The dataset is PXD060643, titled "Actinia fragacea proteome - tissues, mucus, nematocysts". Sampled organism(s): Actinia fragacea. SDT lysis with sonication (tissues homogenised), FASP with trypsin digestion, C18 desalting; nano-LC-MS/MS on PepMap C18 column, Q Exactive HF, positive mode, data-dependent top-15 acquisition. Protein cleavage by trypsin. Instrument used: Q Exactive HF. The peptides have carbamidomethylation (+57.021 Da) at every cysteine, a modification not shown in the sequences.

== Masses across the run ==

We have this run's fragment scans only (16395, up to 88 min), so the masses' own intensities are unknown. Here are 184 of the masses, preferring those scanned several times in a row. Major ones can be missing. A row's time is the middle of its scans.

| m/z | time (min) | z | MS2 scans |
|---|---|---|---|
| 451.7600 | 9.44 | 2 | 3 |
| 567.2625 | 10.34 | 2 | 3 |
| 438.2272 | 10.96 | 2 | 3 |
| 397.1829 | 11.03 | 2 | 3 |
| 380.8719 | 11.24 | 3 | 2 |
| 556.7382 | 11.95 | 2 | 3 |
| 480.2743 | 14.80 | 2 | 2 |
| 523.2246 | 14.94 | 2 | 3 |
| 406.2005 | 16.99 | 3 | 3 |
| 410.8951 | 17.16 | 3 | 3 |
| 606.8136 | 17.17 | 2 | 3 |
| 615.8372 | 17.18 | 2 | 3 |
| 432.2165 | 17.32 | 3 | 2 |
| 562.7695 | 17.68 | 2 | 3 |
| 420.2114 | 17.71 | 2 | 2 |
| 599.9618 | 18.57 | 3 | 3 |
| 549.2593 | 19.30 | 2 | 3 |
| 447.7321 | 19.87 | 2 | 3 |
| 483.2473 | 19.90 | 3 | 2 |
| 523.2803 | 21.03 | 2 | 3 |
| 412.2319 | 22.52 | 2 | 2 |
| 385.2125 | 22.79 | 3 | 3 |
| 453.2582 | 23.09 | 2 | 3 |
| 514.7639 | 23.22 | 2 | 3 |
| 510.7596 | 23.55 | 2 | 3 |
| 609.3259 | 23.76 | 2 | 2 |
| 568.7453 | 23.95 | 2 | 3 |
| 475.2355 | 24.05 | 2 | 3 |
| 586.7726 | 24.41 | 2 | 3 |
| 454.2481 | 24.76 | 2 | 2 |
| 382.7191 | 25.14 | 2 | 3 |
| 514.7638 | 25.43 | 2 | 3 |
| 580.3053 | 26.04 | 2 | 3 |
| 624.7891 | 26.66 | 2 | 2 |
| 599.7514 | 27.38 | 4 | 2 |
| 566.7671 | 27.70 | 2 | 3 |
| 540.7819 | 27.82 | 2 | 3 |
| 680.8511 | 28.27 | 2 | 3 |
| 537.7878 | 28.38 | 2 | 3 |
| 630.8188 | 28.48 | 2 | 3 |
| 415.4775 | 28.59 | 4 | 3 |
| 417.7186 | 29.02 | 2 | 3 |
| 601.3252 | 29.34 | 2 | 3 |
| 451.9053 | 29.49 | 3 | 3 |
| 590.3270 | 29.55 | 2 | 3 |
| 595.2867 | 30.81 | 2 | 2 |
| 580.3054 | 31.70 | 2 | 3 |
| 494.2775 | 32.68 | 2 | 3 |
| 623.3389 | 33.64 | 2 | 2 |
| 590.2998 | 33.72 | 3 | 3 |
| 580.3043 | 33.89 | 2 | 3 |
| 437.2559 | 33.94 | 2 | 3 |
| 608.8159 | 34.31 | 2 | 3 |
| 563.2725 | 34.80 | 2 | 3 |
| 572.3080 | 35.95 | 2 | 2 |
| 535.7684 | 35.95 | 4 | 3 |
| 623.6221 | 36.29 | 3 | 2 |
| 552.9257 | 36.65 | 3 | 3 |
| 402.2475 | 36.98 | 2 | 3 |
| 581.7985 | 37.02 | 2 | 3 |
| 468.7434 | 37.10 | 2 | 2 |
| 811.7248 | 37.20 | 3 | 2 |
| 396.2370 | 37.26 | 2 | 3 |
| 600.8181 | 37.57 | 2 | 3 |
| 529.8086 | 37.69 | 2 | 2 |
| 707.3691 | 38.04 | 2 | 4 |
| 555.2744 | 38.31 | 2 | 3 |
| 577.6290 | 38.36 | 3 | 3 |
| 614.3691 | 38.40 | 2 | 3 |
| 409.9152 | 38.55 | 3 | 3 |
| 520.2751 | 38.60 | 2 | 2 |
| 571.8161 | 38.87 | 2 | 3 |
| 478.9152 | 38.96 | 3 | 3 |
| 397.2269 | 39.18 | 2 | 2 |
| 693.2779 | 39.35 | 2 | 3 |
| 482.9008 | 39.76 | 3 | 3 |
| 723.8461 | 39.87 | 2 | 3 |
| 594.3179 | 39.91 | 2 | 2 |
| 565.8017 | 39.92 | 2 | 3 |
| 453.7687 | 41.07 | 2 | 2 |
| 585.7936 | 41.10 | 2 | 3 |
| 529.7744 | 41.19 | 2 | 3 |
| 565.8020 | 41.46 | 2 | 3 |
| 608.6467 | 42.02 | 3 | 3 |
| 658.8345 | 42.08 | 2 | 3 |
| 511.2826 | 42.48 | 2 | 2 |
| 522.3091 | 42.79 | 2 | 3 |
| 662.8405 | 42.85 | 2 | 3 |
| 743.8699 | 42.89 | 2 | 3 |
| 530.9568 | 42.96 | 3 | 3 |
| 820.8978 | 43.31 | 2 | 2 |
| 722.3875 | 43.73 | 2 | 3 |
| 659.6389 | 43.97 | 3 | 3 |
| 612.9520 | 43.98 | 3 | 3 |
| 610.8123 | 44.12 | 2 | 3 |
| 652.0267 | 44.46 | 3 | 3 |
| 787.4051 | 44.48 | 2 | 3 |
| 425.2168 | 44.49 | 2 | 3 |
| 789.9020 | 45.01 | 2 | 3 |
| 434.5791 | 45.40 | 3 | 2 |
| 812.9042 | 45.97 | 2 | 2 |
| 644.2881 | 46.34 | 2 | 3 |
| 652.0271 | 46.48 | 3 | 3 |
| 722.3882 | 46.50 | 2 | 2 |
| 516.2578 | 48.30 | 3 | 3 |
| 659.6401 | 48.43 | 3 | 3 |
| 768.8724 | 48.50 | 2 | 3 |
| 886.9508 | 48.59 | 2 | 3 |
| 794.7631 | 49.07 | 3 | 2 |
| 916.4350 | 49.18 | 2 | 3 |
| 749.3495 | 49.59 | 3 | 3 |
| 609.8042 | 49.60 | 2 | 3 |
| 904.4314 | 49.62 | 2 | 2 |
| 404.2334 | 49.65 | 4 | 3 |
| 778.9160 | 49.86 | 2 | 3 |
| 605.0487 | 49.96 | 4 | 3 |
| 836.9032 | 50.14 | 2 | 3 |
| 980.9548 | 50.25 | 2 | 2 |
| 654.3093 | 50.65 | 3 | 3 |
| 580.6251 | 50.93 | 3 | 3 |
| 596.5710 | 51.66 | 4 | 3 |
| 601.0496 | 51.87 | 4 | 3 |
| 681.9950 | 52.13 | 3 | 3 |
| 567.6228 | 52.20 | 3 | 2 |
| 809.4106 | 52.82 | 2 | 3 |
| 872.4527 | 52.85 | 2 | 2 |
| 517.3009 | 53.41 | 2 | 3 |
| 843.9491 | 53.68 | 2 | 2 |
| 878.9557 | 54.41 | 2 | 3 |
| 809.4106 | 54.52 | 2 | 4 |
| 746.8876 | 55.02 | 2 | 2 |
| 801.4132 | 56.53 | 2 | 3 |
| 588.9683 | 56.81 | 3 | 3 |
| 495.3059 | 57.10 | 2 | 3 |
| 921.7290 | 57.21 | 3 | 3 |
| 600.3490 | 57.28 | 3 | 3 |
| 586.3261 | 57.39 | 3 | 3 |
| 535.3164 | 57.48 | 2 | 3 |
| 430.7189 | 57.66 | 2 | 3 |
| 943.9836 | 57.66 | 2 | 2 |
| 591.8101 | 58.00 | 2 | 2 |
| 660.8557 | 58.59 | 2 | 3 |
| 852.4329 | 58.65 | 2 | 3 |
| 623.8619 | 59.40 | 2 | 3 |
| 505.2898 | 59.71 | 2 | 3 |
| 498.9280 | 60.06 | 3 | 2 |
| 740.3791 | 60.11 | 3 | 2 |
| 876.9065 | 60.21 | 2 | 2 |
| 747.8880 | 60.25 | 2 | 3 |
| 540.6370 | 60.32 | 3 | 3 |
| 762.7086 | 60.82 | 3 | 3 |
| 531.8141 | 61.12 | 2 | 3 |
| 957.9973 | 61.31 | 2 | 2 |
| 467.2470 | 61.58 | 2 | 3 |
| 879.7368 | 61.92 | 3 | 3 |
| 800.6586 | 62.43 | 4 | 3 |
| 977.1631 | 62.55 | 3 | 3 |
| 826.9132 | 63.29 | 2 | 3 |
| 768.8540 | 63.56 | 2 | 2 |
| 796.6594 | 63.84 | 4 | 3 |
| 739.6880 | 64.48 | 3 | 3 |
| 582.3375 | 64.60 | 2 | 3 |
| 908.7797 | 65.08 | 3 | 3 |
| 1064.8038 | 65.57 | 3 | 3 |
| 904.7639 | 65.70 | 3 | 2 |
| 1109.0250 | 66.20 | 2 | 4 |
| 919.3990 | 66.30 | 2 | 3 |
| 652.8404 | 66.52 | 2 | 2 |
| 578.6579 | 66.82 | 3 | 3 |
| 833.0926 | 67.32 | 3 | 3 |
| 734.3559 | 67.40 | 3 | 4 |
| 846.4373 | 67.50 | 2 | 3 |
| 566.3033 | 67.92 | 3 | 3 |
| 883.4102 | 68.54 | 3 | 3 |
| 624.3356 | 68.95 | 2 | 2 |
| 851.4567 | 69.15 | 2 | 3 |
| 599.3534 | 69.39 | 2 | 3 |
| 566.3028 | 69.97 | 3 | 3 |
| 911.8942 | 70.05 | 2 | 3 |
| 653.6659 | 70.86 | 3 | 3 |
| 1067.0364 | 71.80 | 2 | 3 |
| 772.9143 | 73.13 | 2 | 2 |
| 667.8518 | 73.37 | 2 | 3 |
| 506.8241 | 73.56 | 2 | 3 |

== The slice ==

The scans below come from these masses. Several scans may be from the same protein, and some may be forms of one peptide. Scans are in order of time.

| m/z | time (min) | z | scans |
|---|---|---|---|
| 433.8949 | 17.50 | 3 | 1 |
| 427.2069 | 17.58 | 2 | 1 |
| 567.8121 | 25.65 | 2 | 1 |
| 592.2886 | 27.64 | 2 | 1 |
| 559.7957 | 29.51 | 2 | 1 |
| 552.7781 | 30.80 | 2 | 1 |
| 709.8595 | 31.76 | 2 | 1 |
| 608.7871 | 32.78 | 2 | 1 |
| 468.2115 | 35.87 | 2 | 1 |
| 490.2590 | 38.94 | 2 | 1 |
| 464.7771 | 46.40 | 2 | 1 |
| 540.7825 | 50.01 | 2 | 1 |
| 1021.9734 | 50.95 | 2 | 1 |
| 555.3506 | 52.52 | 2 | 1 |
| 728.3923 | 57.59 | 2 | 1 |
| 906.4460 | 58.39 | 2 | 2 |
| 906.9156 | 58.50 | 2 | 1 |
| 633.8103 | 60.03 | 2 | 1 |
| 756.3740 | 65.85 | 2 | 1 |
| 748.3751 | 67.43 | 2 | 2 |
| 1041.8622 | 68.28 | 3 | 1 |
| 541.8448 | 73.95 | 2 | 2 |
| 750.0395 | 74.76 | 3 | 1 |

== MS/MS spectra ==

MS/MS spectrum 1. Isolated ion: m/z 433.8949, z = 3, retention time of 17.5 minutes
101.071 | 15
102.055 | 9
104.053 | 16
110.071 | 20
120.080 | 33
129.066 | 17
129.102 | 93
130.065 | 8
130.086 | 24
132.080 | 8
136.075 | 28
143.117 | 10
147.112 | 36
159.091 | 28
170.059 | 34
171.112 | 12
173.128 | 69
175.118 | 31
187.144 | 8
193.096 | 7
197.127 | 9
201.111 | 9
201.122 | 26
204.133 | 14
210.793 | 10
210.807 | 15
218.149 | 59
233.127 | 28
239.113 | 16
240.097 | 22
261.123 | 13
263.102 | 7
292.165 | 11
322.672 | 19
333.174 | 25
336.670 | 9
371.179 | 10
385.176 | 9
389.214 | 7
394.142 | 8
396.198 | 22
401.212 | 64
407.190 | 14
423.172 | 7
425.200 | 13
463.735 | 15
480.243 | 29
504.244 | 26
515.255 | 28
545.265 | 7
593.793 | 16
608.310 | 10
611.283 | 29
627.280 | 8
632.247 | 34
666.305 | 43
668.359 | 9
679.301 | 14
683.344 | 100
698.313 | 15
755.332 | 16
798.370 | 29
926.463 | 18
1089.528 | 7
Proposed peptide: IPYKDPANPER (99%)
Source protein: Guanine nucleotide-binding protein subunit alpha (LOC116288167, A0A6P8H5S7, Actinia tenebrosa)
Peak annotations: 102.06: Imm-E | 136.08: Imm-Y | 175.12: y1+ | 201.11: y3++ | 389.21: int(PYK) | 396.20: y10+++ | 401.21: y3+ | 407.19: int(YKD) | 463.74: y8++ | 504.24: int(PYKD) | 515.26: y4+ | 545.27: y9++ | 593.79: y10++ | 683.34: y6+ | 798.37: y7+ | 926.46: y8+ | 1089.53: y9+

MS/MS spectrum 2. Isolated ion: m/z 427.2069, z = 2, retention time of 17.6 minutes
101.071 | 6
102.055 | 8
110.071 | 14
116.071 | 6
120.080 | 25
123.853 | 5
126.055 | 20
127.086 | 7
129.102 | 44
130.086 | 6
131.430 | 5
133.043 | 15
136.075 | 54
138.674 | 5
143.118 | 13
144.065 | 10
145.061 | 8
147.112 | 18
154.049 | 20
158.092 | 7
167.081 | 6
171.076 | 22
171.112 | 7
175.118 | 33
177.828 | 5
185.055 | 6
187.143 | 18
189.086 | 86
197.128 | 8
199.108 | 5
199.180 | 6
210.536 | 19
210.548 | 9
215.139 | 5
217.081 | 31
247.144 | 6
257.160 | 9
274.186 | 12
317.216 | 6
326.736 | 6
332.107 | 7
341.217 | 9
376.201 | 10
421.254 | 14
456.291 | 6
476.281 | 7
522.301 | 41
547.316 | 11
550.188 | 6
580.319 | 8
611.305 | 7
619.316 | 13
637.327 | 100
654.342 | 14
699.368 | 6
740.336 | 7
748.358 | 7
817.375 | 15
Proposed peptide: SEDTFVR (99%)
Source protein: Electron transfer flavoprotein subunit alpha (LOC116297087, A0A6P8HXJ6, Actinia tenebrosa)
Peak annotations: 102.06: Imm-E | 120.08: Imm-F | 158.09: y1-NH3+ | 175.12: y1+ | 189.09: a2+ | 217.08: b2+ | 247.14: int(FV) | 257.16: y2-NH3+ | 274.19: y2+ | 332.11: b3+ | 421.25: y3+ | 522.30: y4+ | 619.32: y5-H2O+ | 637.33: y5+ | 748.36: y6-H2O+

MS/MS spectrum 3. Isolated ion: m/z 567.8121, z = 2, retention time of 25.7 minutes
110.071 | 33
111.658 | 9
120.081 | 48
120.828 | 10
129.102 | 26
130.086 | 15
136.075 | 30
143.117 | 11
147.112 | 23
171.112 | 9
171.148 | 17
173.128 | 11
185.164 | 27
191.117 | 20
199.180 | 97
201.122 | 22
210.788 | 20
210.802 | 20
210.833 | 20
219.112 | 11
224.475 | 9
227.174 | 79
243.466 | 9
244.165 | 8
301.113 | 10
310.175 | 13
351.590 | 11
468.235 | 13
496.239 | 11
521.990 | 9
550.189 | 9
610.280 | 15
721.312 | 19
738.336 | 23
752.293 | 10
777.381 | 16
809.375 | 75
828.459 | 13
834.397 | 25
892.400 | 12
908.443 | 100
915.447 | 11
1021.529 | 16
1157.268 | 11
Proposed peptide: ILVAQNDAYK (99%)
Source protein: Electron transfer flavoprotein subunit alpha (LOC116297087, A0A6P8HXJ6, Actinia tenebrosa)
Peak annotations: 129.10: y1-H2O+ | 130.09: y1-NH3+ | 136.08: Imm-Y | 143.12: int(VA-CO) | 147.11: y1+ | 171.11: int(VA) | 199.18: a2+ | 227.17: b2+ | 301.11: int(NDA) | 310.18: y2+ | 496.24: y4+ | 610.28: y5+ | 721.31: y6-NH3+ | 738.34: y6+ | 809.38: y7+ | 908.44: y8+ | 1021.53: y9+

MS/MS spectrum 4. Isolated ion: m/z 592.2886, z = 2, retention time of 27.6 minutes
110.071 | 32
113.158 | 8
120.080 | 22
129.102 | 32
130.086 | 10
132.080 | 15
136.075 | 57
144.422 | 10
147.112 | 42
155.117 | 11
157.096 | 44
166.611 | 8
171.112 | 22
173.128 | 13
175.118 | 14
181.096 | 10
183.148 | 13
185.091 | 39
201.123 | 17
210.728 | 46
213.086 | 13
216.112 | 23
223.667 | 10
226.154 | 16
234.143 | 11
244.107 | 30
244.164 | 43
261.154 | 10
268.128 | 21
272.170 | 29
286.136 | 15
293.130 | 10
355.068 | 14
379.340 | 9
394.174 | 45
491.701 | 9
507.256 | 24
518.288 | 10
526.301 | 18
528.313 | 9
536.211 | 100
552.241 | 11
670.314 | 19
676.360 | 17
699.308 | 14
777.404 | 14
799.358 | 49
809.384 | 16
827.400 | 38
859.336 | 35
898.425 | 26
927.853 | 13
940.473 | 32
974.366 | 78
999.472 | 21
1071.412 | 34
Proposed peptide: SPTVEYICSK (99%)
Source protein: Calcium-binding protein 39-like (LOC116294103, A0A6P8HMB5, Actinia tenebrosa)
Peak annotations: 129.10: y1-H2O+ | 130.09: y1-NH3+ | 136.08: Imm-Y | 147.11: y1+ | 157.10: a2+ | 185.09: b2+ | 234.14: y2+ | 268.13: b3-H2O+ | 286.14: b3+ | 394.17: y3+ | 507.26: y4+ | 670.31: y5+ | 799.36: y6+ | 898.43: y7+ | 999.47: y8+
Likely co-fragmented peptide: LPDCFCSGTK [z=2] - 552.24: y5+ | 699.31: y6+ | 859.34: y7+ | 974.37: y8+ | 1071.41: y9+

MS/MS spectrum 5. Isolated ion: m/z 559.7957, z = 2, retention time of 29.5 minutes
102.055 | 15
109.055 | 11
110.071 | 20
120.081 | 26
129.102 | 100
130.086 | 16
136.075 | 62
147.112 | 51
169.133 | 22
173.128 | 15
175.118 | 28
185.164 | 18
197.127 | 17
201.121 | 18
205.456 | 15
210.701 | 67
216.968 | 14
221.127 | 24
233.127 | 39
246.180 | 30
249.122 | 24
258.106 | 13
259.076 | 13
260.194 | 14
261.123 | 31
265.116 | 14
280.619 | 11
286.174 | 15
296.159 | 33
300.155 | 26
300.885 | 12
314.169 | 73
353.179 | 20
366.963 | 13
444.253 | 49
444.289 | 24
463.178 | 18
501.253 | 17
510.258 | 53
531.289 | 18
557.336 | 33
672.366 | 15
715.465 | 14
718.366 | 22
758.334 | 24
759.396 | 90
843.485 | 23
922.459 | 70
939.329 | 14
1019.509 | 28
Proposed peptide: VPYSDIPATR (99%)
Source protein: Prolactin-releasing peptide receptor-like (LOC116299813, A0A6P8IDL1, Actinia tenebrosa)
Peak annotations: 136.08: Imm-Y | 169.13: a2+ | 175.12: y1+ | 197.13: b2+ | 444.25: y4+ | 463.18: int(PYSD) | 501.25: y9-H2O++ | 510.26: y9++ | 557.34: y5+ | 672.37: y6+ | 759.40: y7+ | 922.46: y8+ | 1019.51: y9+

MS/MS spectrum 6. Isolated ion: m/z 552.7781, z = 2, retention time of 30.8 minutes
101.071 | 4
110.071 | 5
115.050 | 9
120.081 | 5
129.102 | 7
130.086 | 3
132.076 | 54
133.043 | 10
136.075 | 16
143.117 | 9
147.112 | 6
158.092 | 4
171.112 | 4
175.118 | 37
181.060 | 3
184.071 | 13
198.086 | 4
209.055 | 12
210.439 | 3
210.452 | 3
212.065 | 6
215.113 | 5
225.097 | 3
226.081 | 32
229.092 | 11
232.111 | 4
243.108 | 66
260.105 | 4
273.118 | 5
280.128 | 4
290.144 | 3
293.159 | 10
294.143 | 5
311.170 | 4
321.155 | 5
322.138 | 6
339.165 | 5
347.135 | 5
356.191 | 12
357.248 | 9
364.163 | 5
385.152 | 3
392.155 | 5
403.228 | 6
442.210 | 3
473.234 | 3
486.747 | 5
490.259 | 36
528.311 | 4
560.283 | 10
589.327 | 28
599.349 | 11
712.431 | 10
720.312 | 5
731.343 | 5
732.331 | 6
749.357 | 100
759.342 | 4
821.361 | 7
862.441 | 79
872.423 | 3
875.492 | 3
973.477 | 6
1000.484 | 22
Proposed peptide: NQICVSLDR (99%)
Source protein: Uncharacterized protein LOC116294664 isoform X1 (LOC116294664, A0A6P8HZX9, Actinia tenebrosa)
Peak annotations: 101.07: Imm-Q | 133.04: Imm-C(cam) | 158.09: y1-NH3+ | 175.12: y1+ | 215.11: a2+ | 225.10: b2-H2O+ | 226.08: b2-NH3+ | 232.11: int(CV-CO) | 243.11: b2+ | 260.11: int(CV) | 273.12: y2-NH3+ | 290.14: y2+ | 339.17: b3-NH3+ | 347.14: int(CVS) | 356.19: b3+ | 403.23: y3+ | 473.23: y4-NH3+ | 486.75: y8-H2O++ | 490.26: y4+ | 589.33: y5+ | 731.34: y6-H2O+ | 732.33: y6-NH3+ | 749.36: y6+ | 862.44: y7+ | 973.48: y8-NH3+

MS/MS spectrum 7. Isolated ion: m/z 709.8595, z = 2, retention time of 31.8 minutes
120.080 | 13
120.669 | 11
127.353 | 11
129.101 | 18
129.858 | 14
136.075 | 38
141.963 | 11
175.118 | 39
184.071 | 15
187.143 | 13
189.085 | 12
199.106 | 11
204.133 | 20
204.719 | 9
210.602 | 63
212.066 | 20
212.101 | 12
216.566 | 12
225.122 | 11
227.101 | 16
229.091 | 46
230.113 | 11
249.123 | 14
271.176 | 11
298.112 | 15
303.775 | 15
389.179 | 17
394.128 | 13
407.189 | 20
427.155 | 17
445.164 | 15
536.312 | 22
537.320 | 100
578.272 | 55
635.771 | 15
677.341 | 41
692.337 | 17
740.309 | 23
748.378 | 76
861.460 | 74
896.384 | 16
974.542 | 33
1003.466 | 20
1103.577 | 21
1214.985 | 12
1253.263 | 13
Proposed peptide: NNSELIAVGTSEGK (99%)
Source protein: Uncharacterized protein LOC116294664 isoform X1 (LOC116294664, A0A6P8HZX9, Actinia tenebrosa)
Peak annotations: 129.10: y1-H2O+ | 204.13: y2+ | 212.07: b2-NH3+ | 229.09: b2+ | 298.11: b3-H2O+ | 427.16: b4-H2O+ | 445.16: b4+ | 578.27: y6+ | 677.34: y7+ | 748.38: y8+ | 861.46: y9+ | 974.54: y10+ | 1103.58: y11+

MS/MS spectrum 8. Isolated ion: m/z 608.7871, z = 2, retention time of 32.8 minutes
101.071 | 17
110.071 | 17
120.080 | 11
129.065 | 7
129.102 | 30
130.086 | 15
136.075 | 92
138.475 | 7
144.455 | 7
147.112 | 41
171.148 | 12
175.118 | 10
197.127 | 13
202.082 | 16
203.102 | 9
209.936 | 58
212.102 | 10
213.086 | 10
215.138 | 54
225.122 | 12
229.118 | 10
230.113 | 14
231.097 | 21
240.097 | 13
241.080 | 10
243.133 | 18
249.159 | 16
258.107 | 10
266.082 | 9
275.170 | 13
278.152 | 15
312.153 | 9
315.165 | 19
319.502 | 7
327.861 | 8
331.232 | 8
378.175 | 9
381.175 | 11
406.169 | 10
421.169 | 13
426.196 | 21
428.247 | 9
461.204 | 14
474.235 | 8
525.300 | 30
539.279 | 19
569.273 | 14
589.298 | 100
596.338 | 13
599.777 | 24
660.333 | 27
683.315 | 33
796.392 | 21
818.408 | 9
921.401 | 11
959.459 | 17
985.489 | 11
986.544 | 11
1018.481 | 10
Proposed peptide: QEYINAGYMK (99%)
Source protein: Uncharacterized protein LOC116294664 isoform X1 (LOC116294664, A0A6P8HZX9, Actinia tenebrosa)
Peak annotations: 101.07: a1+ | 129.10: y1-H2O+ | 130.09: y1-NH3+ | 136.08: Imm-Y | 147.11: y1+ | 230.11: a2+ | 240.10: b2-H2O+ | 241.08: b2-NH3+ | 258.11: b2+ | 278.15: y2+ | 406.17: int(NAGY) | 421.17: b3+ | 569.27: y5+ | 599.78: prec-H2O++ | 683.32: y6+ | 796.39: y7+ | 921.40: b8-H2O+ | 959.46: y8+

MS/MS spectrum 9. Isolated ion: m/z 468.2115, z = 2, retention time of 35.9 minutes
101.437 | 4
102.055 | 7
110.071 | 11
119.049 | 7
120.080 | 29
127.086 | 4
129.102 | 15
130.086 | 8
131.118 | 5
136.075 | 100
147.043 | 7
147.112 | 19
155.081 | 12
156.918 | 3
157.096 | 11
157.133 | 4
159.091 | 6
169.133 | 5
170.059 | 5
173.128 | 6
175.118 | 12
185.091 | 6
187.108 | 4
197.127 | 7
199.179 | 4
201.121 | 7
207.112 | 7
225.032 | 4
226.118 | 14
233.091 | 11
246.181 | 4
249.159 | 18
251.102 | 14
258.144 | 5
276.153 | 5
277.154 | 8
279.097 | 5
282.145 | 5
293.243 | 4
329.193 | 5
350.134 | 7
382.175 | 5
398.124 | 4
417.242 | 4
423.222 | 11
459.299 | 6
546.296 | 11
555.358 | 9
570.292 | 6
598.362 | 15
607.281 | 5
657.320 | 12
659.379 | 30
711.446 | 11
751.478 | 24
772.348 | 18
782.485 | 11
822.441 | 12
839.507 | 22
Proposed peptide: YDSFFEK (99%)
Source protein: Calcium-binding protein 39-like (LOC116294103, A0A6P8HMB5, Actinia tenebrosa)
Peak annotations: 102.06: Imm-E | 120.08: Imm-F | 129.10: y1-H2O+ | 130.09: y1-NH3+ | 136.08: Imm-Y | 147.11: y1+ | 251.10: a2+ | 258.14: y2-H2O+ | 276.15: y2+ | 279.10: b2+ | 350.13: int(DSF) | 382.18: int(SFF) | 423.22: y3+ | 570.29: y4+ | 657.32: y5+ | 772.35: y6+

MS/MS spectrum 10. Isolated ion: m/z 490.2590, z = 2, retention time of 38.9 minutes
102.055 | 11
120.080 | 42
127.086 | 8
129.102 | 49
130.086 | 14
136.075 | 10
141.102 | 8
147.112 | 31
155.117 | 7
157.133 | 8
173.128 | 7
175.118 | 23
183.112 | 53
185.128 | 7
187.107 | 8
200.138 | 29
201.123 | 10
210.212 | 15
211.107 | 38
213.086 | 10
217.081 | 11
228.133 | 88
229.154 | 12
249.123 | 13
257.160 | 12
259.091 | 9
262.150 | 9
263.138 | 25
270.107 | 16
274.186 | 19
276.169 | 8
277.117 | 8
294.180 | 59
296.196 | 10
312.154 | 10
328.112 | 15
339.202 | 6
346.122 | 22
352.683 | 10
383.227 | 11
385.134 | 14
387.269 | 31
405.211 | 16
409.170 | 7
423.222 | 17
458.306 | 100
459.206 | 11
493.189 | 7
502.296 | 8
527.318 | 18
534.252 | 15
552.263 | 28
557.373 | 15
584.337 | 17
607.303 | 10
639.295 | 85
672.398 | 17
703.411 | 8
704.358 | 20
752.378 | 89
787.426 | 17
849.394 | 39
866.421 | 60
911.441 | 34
Proposed peptide: LNLSEEFK (99%)
Source protein: Uncharacterized protein LOC116294664 isoform X1 (LOC116294664, A0A6P8HZX9, Actinia tenebrosa)
Peak annotations: 102.06: Imm-E | 120.08: Imm-F | 129.10: y1-H2O+ | 130.09: y1-NH3+ | 147.11: y1+ | 173.13: int(LS-CO) | 183.11: int(LS-H2O) | 200.14: a2+ | 201.12: int(LS) | 211.11: b2-NH3+ | 217.08: int(SE) | 228.13: b2+ | 249.12: int(EF-CO) | 259.09: int(EE) | 276.17: y2-H2O+ | 277.12: int(EF) | 294.18: y2+ | 328.11: int(SEE-H2O) | 346.12: int(SEE) | 405.21: y3-H2O+ | 423.22: y3+ | 459.21: int(LSEE) | 493.19: int(SEEF) | 534.25: y4-H2O+ | 552.26: y4+ | 639.30: y5+ | 752.38: y6+ | 849.39: y7-NH3+ | 866.42: y7+

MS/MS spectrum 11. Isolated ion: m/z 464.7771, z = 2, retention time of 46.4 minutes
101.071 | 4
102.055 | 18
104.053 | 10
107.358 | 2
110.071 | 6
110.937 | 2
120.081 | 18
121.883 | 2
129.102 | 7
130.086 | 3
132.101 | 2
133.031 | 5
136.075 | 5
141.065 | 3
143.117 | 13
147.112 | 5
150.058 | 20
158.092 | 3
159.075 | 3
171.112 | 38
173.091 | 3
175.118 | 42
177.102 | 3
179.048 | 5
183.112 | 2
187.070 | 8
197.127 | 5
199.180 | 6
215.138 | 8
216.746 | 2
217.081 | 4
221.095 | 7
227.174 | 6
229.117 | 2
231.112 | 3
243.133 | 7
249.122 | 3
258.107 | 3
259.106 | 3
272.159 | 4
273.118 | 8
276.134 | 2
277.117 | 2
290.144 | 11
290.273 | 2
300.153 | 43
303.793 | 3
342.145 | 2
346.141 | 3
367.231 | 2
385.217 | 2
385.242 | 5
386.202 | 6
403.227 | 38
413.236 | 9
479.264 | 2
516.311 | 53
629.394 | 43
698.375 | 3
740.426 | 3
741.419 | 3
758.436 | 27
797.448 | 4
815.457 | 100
Proposed peptide: LGELLLDR (99%)
Source protein: Calcium-binding protein 39-like (LOC116294103, A0A6P8HMB5, Actinia tenebrosa)
Peak annotations: 102.06: Imm-E | 143.12: a2+ | 158.09: y1-NH3+ | 159.08: int(GE-CO) | 171.11: b2+ | 175.12: y1+ | 187.07: int(GE) | 199.18: int(LL-CO) | 215.14: int(EL-CO) | 227.17: int(LL) | 229.12: int(LD) | 243.13: int(EL) | 272.16: a3+ | 273.12: y2-NH3+ | 290.14: y2+ | 300.15: b3+ | 385.22: y3-H2O+ | 385.24: a4+ | 386.20: y3-NH3+ | 403.23: y3+ | 413.24: b4+ | 516.31: y4+ | 629.39: y5+ | 740.43: y6-H2O+ | 758.44: y6+ | 797.45: y7-H2O+ | 815.46: y7+

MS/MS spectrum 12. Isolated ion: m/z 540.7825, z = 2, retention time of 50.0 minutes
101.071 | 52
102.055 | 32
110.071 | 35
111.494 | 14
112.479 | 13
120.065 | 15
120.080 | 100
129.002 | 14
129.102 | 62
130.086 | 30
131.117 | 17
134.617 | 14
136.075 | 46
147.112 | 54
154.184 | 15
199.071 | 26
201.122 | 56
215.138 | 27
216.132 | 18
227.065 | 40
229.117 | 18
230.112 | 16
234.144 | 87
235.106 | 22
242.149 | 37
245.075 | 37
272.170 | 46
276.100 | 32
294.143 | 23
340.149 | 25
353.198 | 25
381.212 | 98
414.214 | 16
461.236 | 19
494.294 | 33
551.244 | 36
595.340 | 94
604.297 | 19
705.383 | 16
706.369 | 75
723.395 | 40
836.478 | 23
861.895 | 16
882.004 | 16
Proposed peptide: EDLQTLFSK (99%)
Source protein: RNA-binding protein lark-like isoform X1 (LOC116299349, A0A6P8I5L5, Actinia tenebrosa)
Peak annotations: 101.07: Imm-Q | 102.06: a1+ | 120.08: Imm-F | 129.10: y1-H2O+ | 130.09: y1-NH3+ | 147.11: y1+ | 201.12: int(DL-CO) | 215.14: int(TL) | 216.13: y2-H2O+ | 227.07: b2-H2O+ | 229.12: int(DL) | 230.11: int(QT) | 234.14: y2+ | 235.11: int(FS) | 242.15: int(LQ) | 245.08: b2+ | 340.15: b3-H2O+ | 353.20: y6-H2O++ | 381.21: y3+ | 494.29: y4+ | 595.34: y5+ | 705.38: y6-H2O+ | 706.37: y6-NH3+ | 723.40: y6+ | 836.48: y7+

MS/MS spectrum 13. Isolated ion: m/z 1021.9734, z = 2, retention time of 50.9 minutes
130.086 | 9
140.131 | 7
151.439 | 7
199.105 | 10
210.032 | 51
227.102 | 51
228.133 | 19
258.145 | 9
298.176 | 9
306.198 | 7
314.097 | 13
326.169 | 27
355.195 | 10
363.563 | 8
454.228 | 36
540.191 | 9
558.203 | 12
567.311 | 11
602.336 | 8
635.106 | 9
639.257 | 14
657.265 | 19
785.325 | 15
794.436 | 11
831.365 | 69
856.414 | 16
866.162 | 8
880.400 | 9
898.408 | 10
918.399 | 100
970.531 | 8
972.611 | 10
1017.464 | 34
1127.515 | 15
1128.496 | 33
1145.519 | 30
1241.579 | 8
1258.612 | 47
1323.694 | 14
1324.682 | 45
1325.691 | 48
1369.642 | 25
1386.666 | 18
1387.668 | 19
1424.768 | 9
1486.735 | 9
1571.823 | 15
Proposed peptide: unidentified

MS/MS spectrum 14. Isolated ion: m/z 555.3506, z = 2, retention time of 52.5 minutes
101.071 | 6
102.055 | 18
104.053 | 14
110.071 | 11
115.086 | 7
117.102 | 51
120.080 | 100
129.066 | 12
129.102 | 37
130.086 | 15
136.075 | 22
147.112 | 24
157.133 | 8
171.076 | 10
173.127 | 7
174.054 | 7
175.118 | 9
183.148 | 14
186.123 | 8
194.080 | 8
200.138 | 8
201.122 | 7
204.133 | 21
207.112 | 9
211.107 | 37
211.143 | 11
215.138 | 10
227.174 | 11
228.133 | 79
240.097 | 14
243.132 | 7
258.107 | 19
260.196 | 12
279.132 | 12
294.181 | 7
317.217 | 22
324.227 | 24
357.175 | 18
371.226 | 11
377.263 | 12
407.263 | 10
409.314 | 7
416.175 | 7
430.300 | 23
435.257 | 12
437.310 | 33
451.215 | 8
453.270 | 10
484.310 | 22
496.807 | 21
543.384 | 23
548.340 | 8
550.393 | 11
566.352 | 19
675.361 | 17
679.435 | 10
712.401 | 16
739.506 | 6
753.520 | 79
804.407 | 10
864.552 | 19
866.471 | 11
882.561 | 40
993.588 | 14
Proposed peptide: VQEPILLLGK (99%)
Source protein: Small ribosomal subunit protein uS9 (LOC116306822, A0A6P8J007, Actinia tenebrosa)
Peak annotations: 101.07: Imm-Q | 102.06: Imm-E | 129.10: y1-H2O+ | 130.09: y1-NH3+ | 147.11: y1+ | 186.12: y2-H2O+ | 200.14: a2+ | 204.13: y2+ | 211.11: b2-NH3+ | 228.13: b2+ | 317.22: y3+ | 324.23: int(PIL) | 357.18: b3+ | 377.26: y7++ | 430.30: y4+ | 437.31: int(PILL) | 453.27: int(EPIL) | 496.81: y9-H2O++ | 543.38: y5+ | 550.39: int(PILLL) | 753.52: y7+ | 864.55: y8-H2O+ | 882.56: y8+ | 993.59: y9-NH3+

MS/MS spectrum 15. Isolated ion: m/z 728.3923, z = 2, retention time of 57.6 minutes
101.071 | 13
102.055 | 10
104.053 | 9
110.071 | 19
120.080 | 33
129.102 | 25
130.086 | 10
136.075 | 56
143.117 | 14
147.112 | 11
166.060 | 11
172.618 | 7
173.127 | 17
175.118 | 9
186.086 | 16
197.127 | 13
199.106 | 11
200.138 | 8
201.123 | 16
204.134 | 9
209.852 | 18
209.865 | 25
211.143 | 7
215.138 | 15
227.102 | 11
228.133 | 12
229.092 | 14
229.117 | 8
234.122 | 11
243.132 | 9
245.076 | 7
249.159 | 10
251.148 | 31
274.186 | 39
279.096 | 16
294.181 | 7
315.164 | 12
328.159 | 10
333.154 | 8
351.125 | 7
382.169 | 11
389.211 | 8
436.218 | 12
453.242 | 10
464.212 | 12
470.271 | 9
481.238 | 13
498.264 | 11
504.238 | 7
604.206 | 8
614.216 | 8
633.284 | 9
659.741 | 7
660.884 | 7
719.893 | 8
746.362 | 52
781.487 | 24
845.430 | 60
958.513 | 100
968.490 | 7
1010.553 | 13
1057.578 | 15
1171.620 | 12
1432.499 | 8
Proposed peptide: GLNNVLVLEDDVR (99%)
Source protein: Procollagen galactosyltransferase 1-like isoform X1 (LOC116297696, A0A6P8I210, Actinia tenebrosa)
Peak annotations: 102.06: Imm-E | 143.12: a2+ | 175.12: y1+ | 274.19: y2+ | 328.16: int(NNV) | 382.17: b4-NH3+ | 389.21: y3+ | 470.27: a5+ | 481.24: b5-NH3+ | 498.26: b5+ | 504.24: y4+ | 633.28: y5+ | 746.36: y6+ | 845.43: y7+ | 958.51: y8+ | 1057.58: y9+ | 1171.62: y10+

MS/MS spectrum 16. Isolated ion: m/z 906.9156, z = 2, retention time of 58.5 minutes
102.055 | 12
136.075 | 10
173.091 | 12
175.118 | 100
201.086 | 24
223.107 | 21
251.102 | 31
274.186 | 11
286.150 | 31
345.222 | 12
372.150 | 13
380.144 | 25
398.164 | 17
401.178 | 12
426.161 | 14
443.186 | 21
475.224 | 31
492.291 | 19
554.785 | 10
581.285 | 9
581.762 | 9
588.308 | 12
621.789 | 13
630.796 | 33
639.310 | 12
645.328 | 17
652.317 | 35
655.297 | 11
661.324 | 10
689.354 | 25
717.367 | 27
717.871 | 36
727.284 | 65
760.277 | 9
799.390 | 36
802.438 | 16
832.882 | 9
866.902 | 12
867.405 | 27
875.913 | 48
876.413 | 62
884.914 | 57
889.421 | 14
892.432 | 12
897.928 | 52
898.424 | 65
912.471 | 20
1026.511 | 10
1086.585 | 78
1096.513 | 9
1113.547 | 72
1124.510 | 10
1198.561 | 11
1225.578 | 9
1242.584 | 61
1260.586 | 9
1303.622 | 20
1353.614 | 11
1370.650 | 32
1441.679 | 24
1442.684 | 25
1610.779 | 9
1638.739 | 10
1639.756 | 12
Proposed peptide: AEGNAQESNLFCFAVR (90%)
Source protein: Clathrin heavy chain (LOC116303332, A0A6P8IR16, Actinia tenebrosa)
Peak annotations: 102.06: Imm-E | 173.09: a2+ | 175.12: y1+ | 201.09: b2+ | 274.19: y2+ | 345.22: y3+ | 372.15: b4+ | 426.16: b5-NH3+ | 443.19: b5+ | 492.29: y4+ | 621.79: y10++ | 652.32: y5+ | 799.39: y6+ | 912.47: y7+ | 1026.51: y8+ | 1096.51: y9-NH3+ | 1113.55: y9+ | 1225.58: y10-NH3+ | 1242.58: y10+ | 1353.61: y11-NH3+ | 1370.65: y11+ | 1441.68: y12+ | 1442.68: y12+ isotope

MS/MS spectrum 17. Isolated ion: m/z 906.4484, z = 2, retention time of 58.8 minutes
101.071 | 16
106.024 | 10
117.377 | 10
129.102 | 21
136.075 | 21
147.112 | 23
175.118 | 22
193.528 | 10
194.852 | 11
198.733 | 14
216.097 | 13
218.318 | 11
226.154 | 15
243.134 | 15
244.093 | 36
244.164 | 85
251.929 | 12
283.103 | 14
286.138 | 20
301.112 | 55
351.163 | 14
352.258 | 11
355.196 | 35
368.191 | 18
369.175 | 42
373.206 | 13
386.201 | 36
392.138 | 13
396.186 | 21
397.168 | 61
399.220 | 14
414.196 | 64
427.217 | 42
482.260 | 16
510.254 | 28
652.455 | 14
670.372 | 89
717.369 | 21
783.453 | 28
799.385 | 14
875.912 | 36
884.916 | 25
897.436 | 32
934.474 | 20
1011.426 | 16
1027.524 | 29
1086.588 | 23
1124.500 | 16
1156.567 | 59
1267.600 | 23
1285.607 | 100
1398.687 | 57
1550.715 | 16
Proposed peptide: QDGLIEEEDIPSLEPK (99%)
Source protein: Uncharacterized protein LOC116294664 isoform X1 (LOC116294664, A0A6P8HZX9, Actinia tenebrosa)
Peak annotations: 101.07: a1+ | 129.10: y1-H2O+ | 147.11: y1+ | 216.10: a2+ | 226.15: y2-H2O+ | 243.13: int(IE) | 244.09: b2+ | 244.16: y2+ | 283.10: b3-H2O+ | 286.14: int(DGL) | 301.11: b3+ | 355.20: y3-H2O+ | 373.21: y3+ | 386.20: a4+ | 396.19: b4-H2O+ | 397.17: b4-NH3+ | 399.22: int(DGLI) | 414.20: b4+ | 427.22: int(PSLE) | 510.25: b5-NH3+ | 670.37: y6+ | 783.45: y7+ | 897.44: prec-H2O++ | 1011.43: b9-H2O+ | 1027.52: y9+ | 1124.50: b10-H2O+ | 1156.57: y10+ | 1267.60: y11-H2O+ | 1285.61: y11+ | 1398.69: y12+ | 1550.72: b14-H2O+

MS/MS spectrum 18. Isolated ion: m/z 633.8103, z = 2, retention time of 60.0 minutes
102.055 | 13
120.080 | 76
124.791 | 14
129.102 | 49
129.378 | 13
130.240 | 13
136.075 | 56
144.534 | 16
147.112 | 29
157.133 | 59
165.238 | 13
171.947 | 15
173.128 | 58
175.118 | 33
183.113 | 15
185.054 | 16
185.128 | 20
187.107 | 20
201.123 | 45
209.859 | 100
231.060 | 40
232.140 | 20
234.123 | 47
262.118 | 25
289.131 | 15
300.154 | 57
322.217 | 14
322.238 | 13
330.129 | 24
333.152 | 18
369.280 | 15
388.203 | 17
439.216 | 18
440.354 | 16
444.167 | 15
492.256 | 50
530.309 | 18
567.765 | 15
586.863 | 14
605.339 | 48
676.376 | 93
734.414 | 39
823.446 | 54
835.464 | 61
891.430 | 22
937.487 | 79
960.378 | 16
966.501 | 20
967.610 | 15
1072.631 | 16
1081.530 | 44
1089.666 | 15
Proposed peptide: DDVNFAISVMR (99%)
Source protein: Alanine--glyoxylate aminotransferase 2, mitochondrial (LOC116306337, A0A6P8J3S5, Actinia tenebrosa)
Peak annotations: 120.08: Imm-F | 175.12: y1+ | 231.06: b2+ | 289.13: y2-NH3+ | 330.13: b3+ | 333.15: int(NFA) | 388.20: y3-NH3+ | 444.17: b4+ | 492.26: y4+ | 605.34: y5+ | 676.38: y6+ | 823.45: y7+ | 937.49: y8+

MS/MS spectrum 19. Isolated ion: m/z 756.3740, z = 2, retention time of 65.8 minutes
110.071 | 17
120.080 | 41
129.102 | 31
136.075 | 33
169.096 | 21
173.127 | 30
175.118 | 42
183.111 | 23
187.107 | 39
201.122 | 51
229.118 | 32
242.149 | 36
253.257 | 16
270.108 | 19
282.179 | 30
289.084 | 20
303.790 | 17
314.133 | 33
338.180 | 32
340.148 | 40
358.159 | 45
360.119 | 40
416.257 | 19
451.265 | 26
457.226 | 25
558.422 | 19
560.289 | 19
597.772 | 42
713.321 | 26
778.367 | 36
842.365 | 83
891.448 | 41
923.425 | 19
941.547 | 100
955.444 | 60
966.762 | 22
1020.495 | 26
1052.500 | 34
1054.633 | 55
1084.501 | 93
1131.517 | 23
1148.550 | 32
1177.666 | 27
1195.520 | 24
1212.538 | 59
Proposed peptide: VSIQEIEM[Oxidation]DIYR (99%)
Source protein: Uncharacterized protein LOC116294664 isoform X1 (LOC116294664, A0A6P8HZX9, Actinia tenebrosa)
Peak annotations: 136.08: Imm-Y | 169.10: b2-H2O+ | 175.12: y1+ | 187.11: b2+ | 282.18: b3-H2O+ | 338.18: y2+ | 451.27: y3+ | 597.77: y9-H2O++ | 713.32: y5+ | 778.37: y6-CH4SO+ | 842.37: y6+ | 891.45: y7-CH4SO+ | 955.44: y7+ | 1020.50: y8-CH4SO+ | 1084.50: y8+ | 1148.55: y9-CH4SO+ | 1195.52: y9-NH3+ | 1212.54: y9+

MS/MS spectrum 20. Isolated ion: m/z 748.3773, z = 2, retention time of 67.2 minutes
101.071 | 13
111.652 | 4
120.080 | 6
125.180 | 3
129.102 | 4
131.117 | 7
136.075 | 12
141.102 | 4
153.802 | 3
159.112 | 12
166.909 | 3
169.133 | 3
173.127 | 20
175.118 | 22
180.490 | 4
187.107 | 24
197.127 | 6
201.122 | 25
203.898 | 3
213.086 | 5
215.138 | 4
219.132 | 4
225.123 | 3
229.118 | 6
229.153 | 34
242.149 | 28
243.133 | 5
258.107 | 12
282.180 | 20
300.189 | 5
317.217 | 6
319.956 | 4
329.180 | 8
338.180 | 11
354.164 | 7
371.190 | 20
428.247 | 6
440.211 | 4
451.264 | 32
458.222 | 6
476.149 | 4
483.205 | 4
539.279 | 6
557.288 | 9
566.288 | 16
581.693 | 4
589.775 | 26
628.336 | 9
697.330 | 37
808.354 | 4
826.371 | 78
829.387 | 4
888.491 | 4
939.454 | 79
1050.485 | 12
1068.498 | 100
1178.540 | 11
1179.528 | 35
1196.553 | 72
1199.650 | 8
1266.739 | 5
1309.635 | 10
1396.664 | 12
Compared with scan 19, this peptide measures about 15.99 Da lighter. The peaks in common include scan 19's b2+, y1+, y2+ and y3+. Moved by the same mass: that scan's y5+ to 697.33, y6+ to 826.37, y7+ to 939.45, y8+ to 1068.50, y9+ to 1196.55.
Proposed peptide: VSIQEIEMDIYR (99%)
Source protein: Uncharacterized protein LOC116294664 isoform X1 (LOC116294664, A0A6P8HZX9, Actinia tenebrosa)
Peak annotations: 101.07: Imm-Q | 136.08: Imm-Y | 159.11: a2+ | 173.13: int(SI-CO) | 175.12: y1+ | 187.11: b2+ | 201.12: int(SI) | 215.14: int(EI-CO) | 225.12: int(EI-H2O) | 229.12: int(DI) | 242.15: int(IQ) | 243.13: int(EI) | 258.11: int(QE) | 282.18: b3-H2O+ | 300.19: b3+ | 329.18: int(SIQ) | 338.18: y2+ | 371.19: int(IQE) | 428.25: b4+ | 451.26: y3+ | 458.22: int(SIQE) | 539.28: b5-H2O+ | 557.29: b5+ | 566.29: y4+ | 589.78: y9-H2O++ | 697.33: y5+ | 808.35: y6-H2O+ | 826.37: y6+ | 939.45: y7+ | 1050.49: y8-H2O+ | 1068.50: y8+ | 1178.54: y9-H2O+ | 1179.53: y9-NH3+ | 1196.55: y9+ | 1309.64: y10+ | 1396.66: y11+

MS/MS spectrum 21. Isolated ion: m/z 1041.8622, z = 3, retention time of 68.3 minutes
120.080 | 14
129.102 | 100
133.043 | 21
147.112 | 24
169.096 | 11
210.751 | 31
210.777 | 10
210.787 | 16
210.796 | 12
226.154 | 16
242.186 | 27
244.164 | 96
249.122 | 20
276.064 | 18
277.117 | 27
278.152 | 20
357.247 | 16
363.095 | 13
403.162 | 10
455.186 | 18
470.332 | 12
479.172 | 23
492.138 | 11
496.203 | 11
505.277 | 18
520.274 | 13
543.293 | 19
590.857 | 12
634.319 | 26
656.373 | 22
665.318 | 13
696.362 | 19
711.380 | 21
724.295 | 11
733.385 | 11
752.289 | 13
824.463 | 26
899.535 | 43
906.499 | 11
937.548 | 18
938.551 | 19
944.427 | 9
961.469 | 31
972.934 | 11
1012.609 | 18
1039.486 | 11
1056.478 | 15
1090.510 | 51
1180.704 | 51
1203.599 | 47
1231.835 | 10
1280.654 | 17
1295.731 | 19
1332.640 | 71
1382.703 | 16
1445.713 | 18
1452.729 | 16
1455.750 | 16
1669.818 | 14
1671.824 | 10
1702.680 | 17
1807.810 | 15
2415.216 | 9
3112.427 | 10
Proposed peptide: LKPGGNEPICTLTASECDPAIGCLVLIPK (90%)
Source protein: Uncharacterized protein LOC116294664 isoform X1 (LOC116294664, A0A6P8HZX9, Actinia tenebrosa)
Peak annotations: 129.10: y1-H2O+ | 133.04: Imm-C(cam) | 147.11: y1+ | 226.15: y2-H2O+ | 242.19: b2+ | 244.16: y2+ | 357.25: y3+ | 455.19: int(PGGNE) | 470.33: y4+ | 492.14: int(SECD) | 590.86: y11++ | 696.36: b7+ | 899.54: y8+ | 906.50: b9+ | 1012.61: y9+ | 1056.48: b20++ | 1180.70: y11+ | 1280.65: b12+ | 1295.73: y12+ | 1452.73: b14+ | 1455.75: y13+ | 1671.82: y15+
Likely co-fragmented peptide: FESDCIELENNVENLMK [z=2] - 277.12: b2+ | 278.15: y2+ | 479.17: b4+ | 505.28: y4+ | 634.32: y5+ | 733.39: y6+ | 752.29: b6+ | 961.47: y8+ | 1090.51: y9+ | 1203.60: y10+ | 1332.64: y11+ | 1445.71: y12+ | 1807.81: y15+

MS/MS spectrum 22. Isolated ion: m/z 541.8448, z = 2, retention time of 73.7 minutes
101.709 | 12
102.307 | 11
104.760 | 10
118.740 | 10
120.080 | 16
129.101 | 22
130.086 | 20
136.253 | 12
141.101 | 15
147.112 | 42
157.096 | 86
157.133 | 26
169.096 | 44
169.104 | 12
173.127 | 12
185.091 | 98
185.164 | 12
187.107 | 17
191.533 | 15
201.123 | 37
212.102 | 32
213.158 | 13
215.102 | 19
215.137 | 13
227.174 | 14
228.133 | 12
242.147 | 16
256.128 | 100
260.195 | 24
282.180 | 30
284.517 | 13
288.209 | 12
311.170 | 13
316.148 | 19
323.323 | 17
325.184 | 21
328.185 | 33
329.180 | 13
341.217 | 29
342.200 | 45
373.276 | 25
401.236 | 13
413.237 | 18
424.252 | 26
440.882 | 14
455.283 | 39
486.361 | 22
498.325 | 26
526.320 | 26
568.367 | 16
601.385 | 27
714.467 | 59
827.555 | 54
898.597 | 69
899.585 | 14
Proposed peptide: SPAILDILLK (99%)
Source protein: Calcium-binding protein 39-like (LOC116294103, A0A6P8HMB5, Actinia tenebrosa)
Peak annotations: 129.10: y1-H2O+ | 130.09: y1-NH3+ | 141.10: int(PA-CO) | 147.11: y1+ | 157.10: a2+ | 169.10: int(PA) | 185.09: b2+ | 227.17: int(IL) | 228.13: a3+ | 256.13: b3+ | 260.20: y2+ | 282.18: int(PAI) | 342.20: int(ILD) | 373.28: y3+ | 413.24: int(AILD) | 455.28: int(ILDI) | 486.36: y4+ | 498.33: y9++ | 601.39: y5+ | 714.47: y6+ | 827.56: y7+ | 898.60: y8+

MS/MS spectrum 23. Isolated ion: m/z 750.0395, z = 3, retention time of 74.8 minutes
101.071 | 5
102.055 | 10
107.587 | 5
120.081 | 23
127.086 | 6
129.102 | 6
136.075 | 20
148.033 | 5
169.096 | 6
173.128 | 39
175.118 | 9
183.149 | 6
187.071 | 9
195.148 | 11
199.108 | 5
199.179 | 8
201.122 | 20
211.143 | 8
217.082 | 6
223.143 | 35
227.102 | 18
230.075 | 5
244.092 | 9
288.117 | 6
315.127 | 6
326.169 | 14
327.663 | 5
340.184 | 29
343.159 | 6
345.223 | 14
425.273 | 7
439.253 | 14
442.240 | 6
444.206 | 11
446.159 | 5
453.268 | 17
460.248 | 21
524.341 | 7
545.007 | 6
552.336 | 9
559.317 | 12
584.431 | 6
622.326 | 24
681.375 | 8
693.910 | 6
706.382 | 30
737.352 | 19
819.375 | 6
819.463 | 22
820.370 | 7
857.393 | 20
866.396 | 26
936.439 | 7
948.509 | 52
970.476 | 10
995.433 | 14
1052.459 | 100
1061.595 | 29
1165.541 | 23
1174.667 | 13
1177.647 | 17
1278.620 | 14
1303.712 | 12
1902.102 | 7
Proposed peptide: SINEALNDLLIGEEDYNGLR (99%)
Source protein: Clathrin heavy chain (LOC116303332, A0A6P8IR16, Actinia tenebrosa)
Peak annotations: 102.06: Imm-E | 136.08: Imm-Y | 173.13: a2+ | 175.12: y1+ | 201.12: b2+ | 315.13: int(NEA) | 343.16: int(LND) | 345.22: y3+ | 442.24: y4-NH3+ | 444.21: b4+ | 622.33: y5+ | 737.35: y6+ | 857.39: b8+ | 866.40: y7+ | 970.48: b9+ | 995.43: y8+ | 1052.46: y9+ | 1165.54: y10+ | 1278.62: y11+

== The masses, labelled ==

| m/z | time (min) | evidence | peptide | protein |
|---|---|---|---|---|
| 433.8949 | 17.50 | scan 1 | IPYKDPANPER | Guanine nucleotide-binding protein subunit alpha (A0A6P8H5S7) |
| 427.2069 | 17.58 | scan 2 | SEDTFVR | Electron transfer flavoprotein subunit alpha (A0A6P8HXJ6) |
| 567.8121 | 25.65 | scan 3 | ILVAQNDAYK | Electron transfer flavoprotein subunit alpha (A0A6P8HXJ6) |
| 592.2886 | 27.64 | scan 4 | SPTVEYICSK | Calcium-binding protein 39-like (A0A6P8HMB5) |
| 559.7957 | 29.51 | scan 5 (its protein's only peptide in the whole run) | VPYSDIPATR | Prolactin-releasing peptide receptor-like (A0A6P8IDL1) (rests on one peptide) |
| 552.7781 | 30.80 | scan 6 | NQICVSLDR | Uncharacterized protein LOC116294664 isoform X1 (A0A6P8HZX9) |
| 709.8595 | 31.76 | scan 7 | NNSELIAVGTSEGK | Uncharacterized protein LOC116294664 isoform X1 (A0A6P8HZX9) |
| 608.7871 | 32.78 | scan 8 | QEYINAGYMK | Uncharacterized protein LOC116294664 isoform X1 (A0A6P8HZX9) |
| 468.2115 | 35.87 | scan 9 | YDSFFEK | Calcium-binding protein 39-like (A0A6P8HMB5) |
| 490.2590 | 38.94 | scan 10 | LNLSEEFK | Uncharacterized protein LOC116294664 isoform X1 (A0A6P8HZX9) |
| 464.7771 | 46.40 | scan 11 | LGELLLDR | Calcium-binding protein 39-like (A0A6P8HMB5) |
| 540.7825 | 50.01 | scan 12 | EDLQTLFSK | RNA-binding protein lark-like isoform X1 (A0A6P8I5L5) |
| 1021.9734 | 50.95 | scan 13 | unlabelled | - |
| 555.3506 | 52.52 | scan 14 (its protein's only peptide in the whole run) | VQEPILLLGK | Small ribosomal subunit protein uS9 (A0A6P8J007) (rests on one peptide) |
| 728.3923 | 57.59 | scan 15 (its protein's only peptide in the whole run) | GLNNVLVLEDDVR | Procollagen galactosyltransferase 1-like isoform X1 (A0A6P8I210) (rests on one peptide) |
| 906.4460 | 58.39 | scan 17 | QDGLIEEEDIPSLEPK | Uncharacterized protein LOC116294664 isoform X1 (A0A6P8HZX9) |
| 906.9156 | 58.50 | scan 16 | AEGNAQESNLFCFAVR | Clathrin heavy chain (A0A6P8IR16) |
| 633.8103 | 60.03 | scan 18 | DDVNFAISVMR | Alanine--glyoxylate aminotransferase 2, mitochondrial (A0A6P8J3S5) |
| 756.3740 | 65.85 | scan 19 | VSIQEIEM[Oxidation]DIYR | Uncharacterized protein LOC116294664 isoform X1 (A0A6P8HZX9) |
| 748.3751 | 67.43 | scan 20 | VSIQEIEMDIYR | Uncharacterized protein LOC116294664 isoform X1 (A0A6P8HZX9) |
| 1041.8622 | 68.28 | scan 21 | LKPGGNEPICTLTASECDPAIGCLVLIPK | Uncharacterized protein LOC116294664 isoform X1 (A0A6P8HZX9) |
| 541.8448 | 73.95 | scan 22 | SPAILDILLK | Calcium-binding protein 39-like (A0A6P8HMB5) |
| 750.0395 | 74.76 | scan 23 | SINEALNDLLIGEEDYNGLR | Clathrin heavy chain (A0A6P8IR16) |

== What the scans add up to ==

- Scans 2 and 3: 2 peptides of Electron transfer flavoprotein subunit alpha (LOC116297087, A0A6P8HXJ6, Actinia tenebrosa). These scans cover residues 84-93 and 148-154 of its 339 residues.
- Scans 4, 9, 11 and 22: 4 peptides of Calcium-binding protein 39-like (LOC116294103, A0A6P8HMB5, Actinia tenebrosa). These scans cover residues 113-122, 206-212, 232-239 and 287-296 of its 335 residues.
- Scans 6, 7, 8, 10, 17, 19, 20 and 21: 7 peptides of Uncharacterized protein LOC116294664 isoform X1 (LOC116294664, A0A6P8HZX9, Actinia tenebrosa). These scans cover residues 11-39, 149-162, 268-279, 312-320, 332-339, 393-402 and 537-552 of its 626 residues.
- Scans 16 and 23: 2 peptides of Clathrin heavy chain (LOC116303332, A0A6P8IR16, Actinia tenebrosa). These scans cover residues 206-221 and 1463-1482 of its 1675 residues.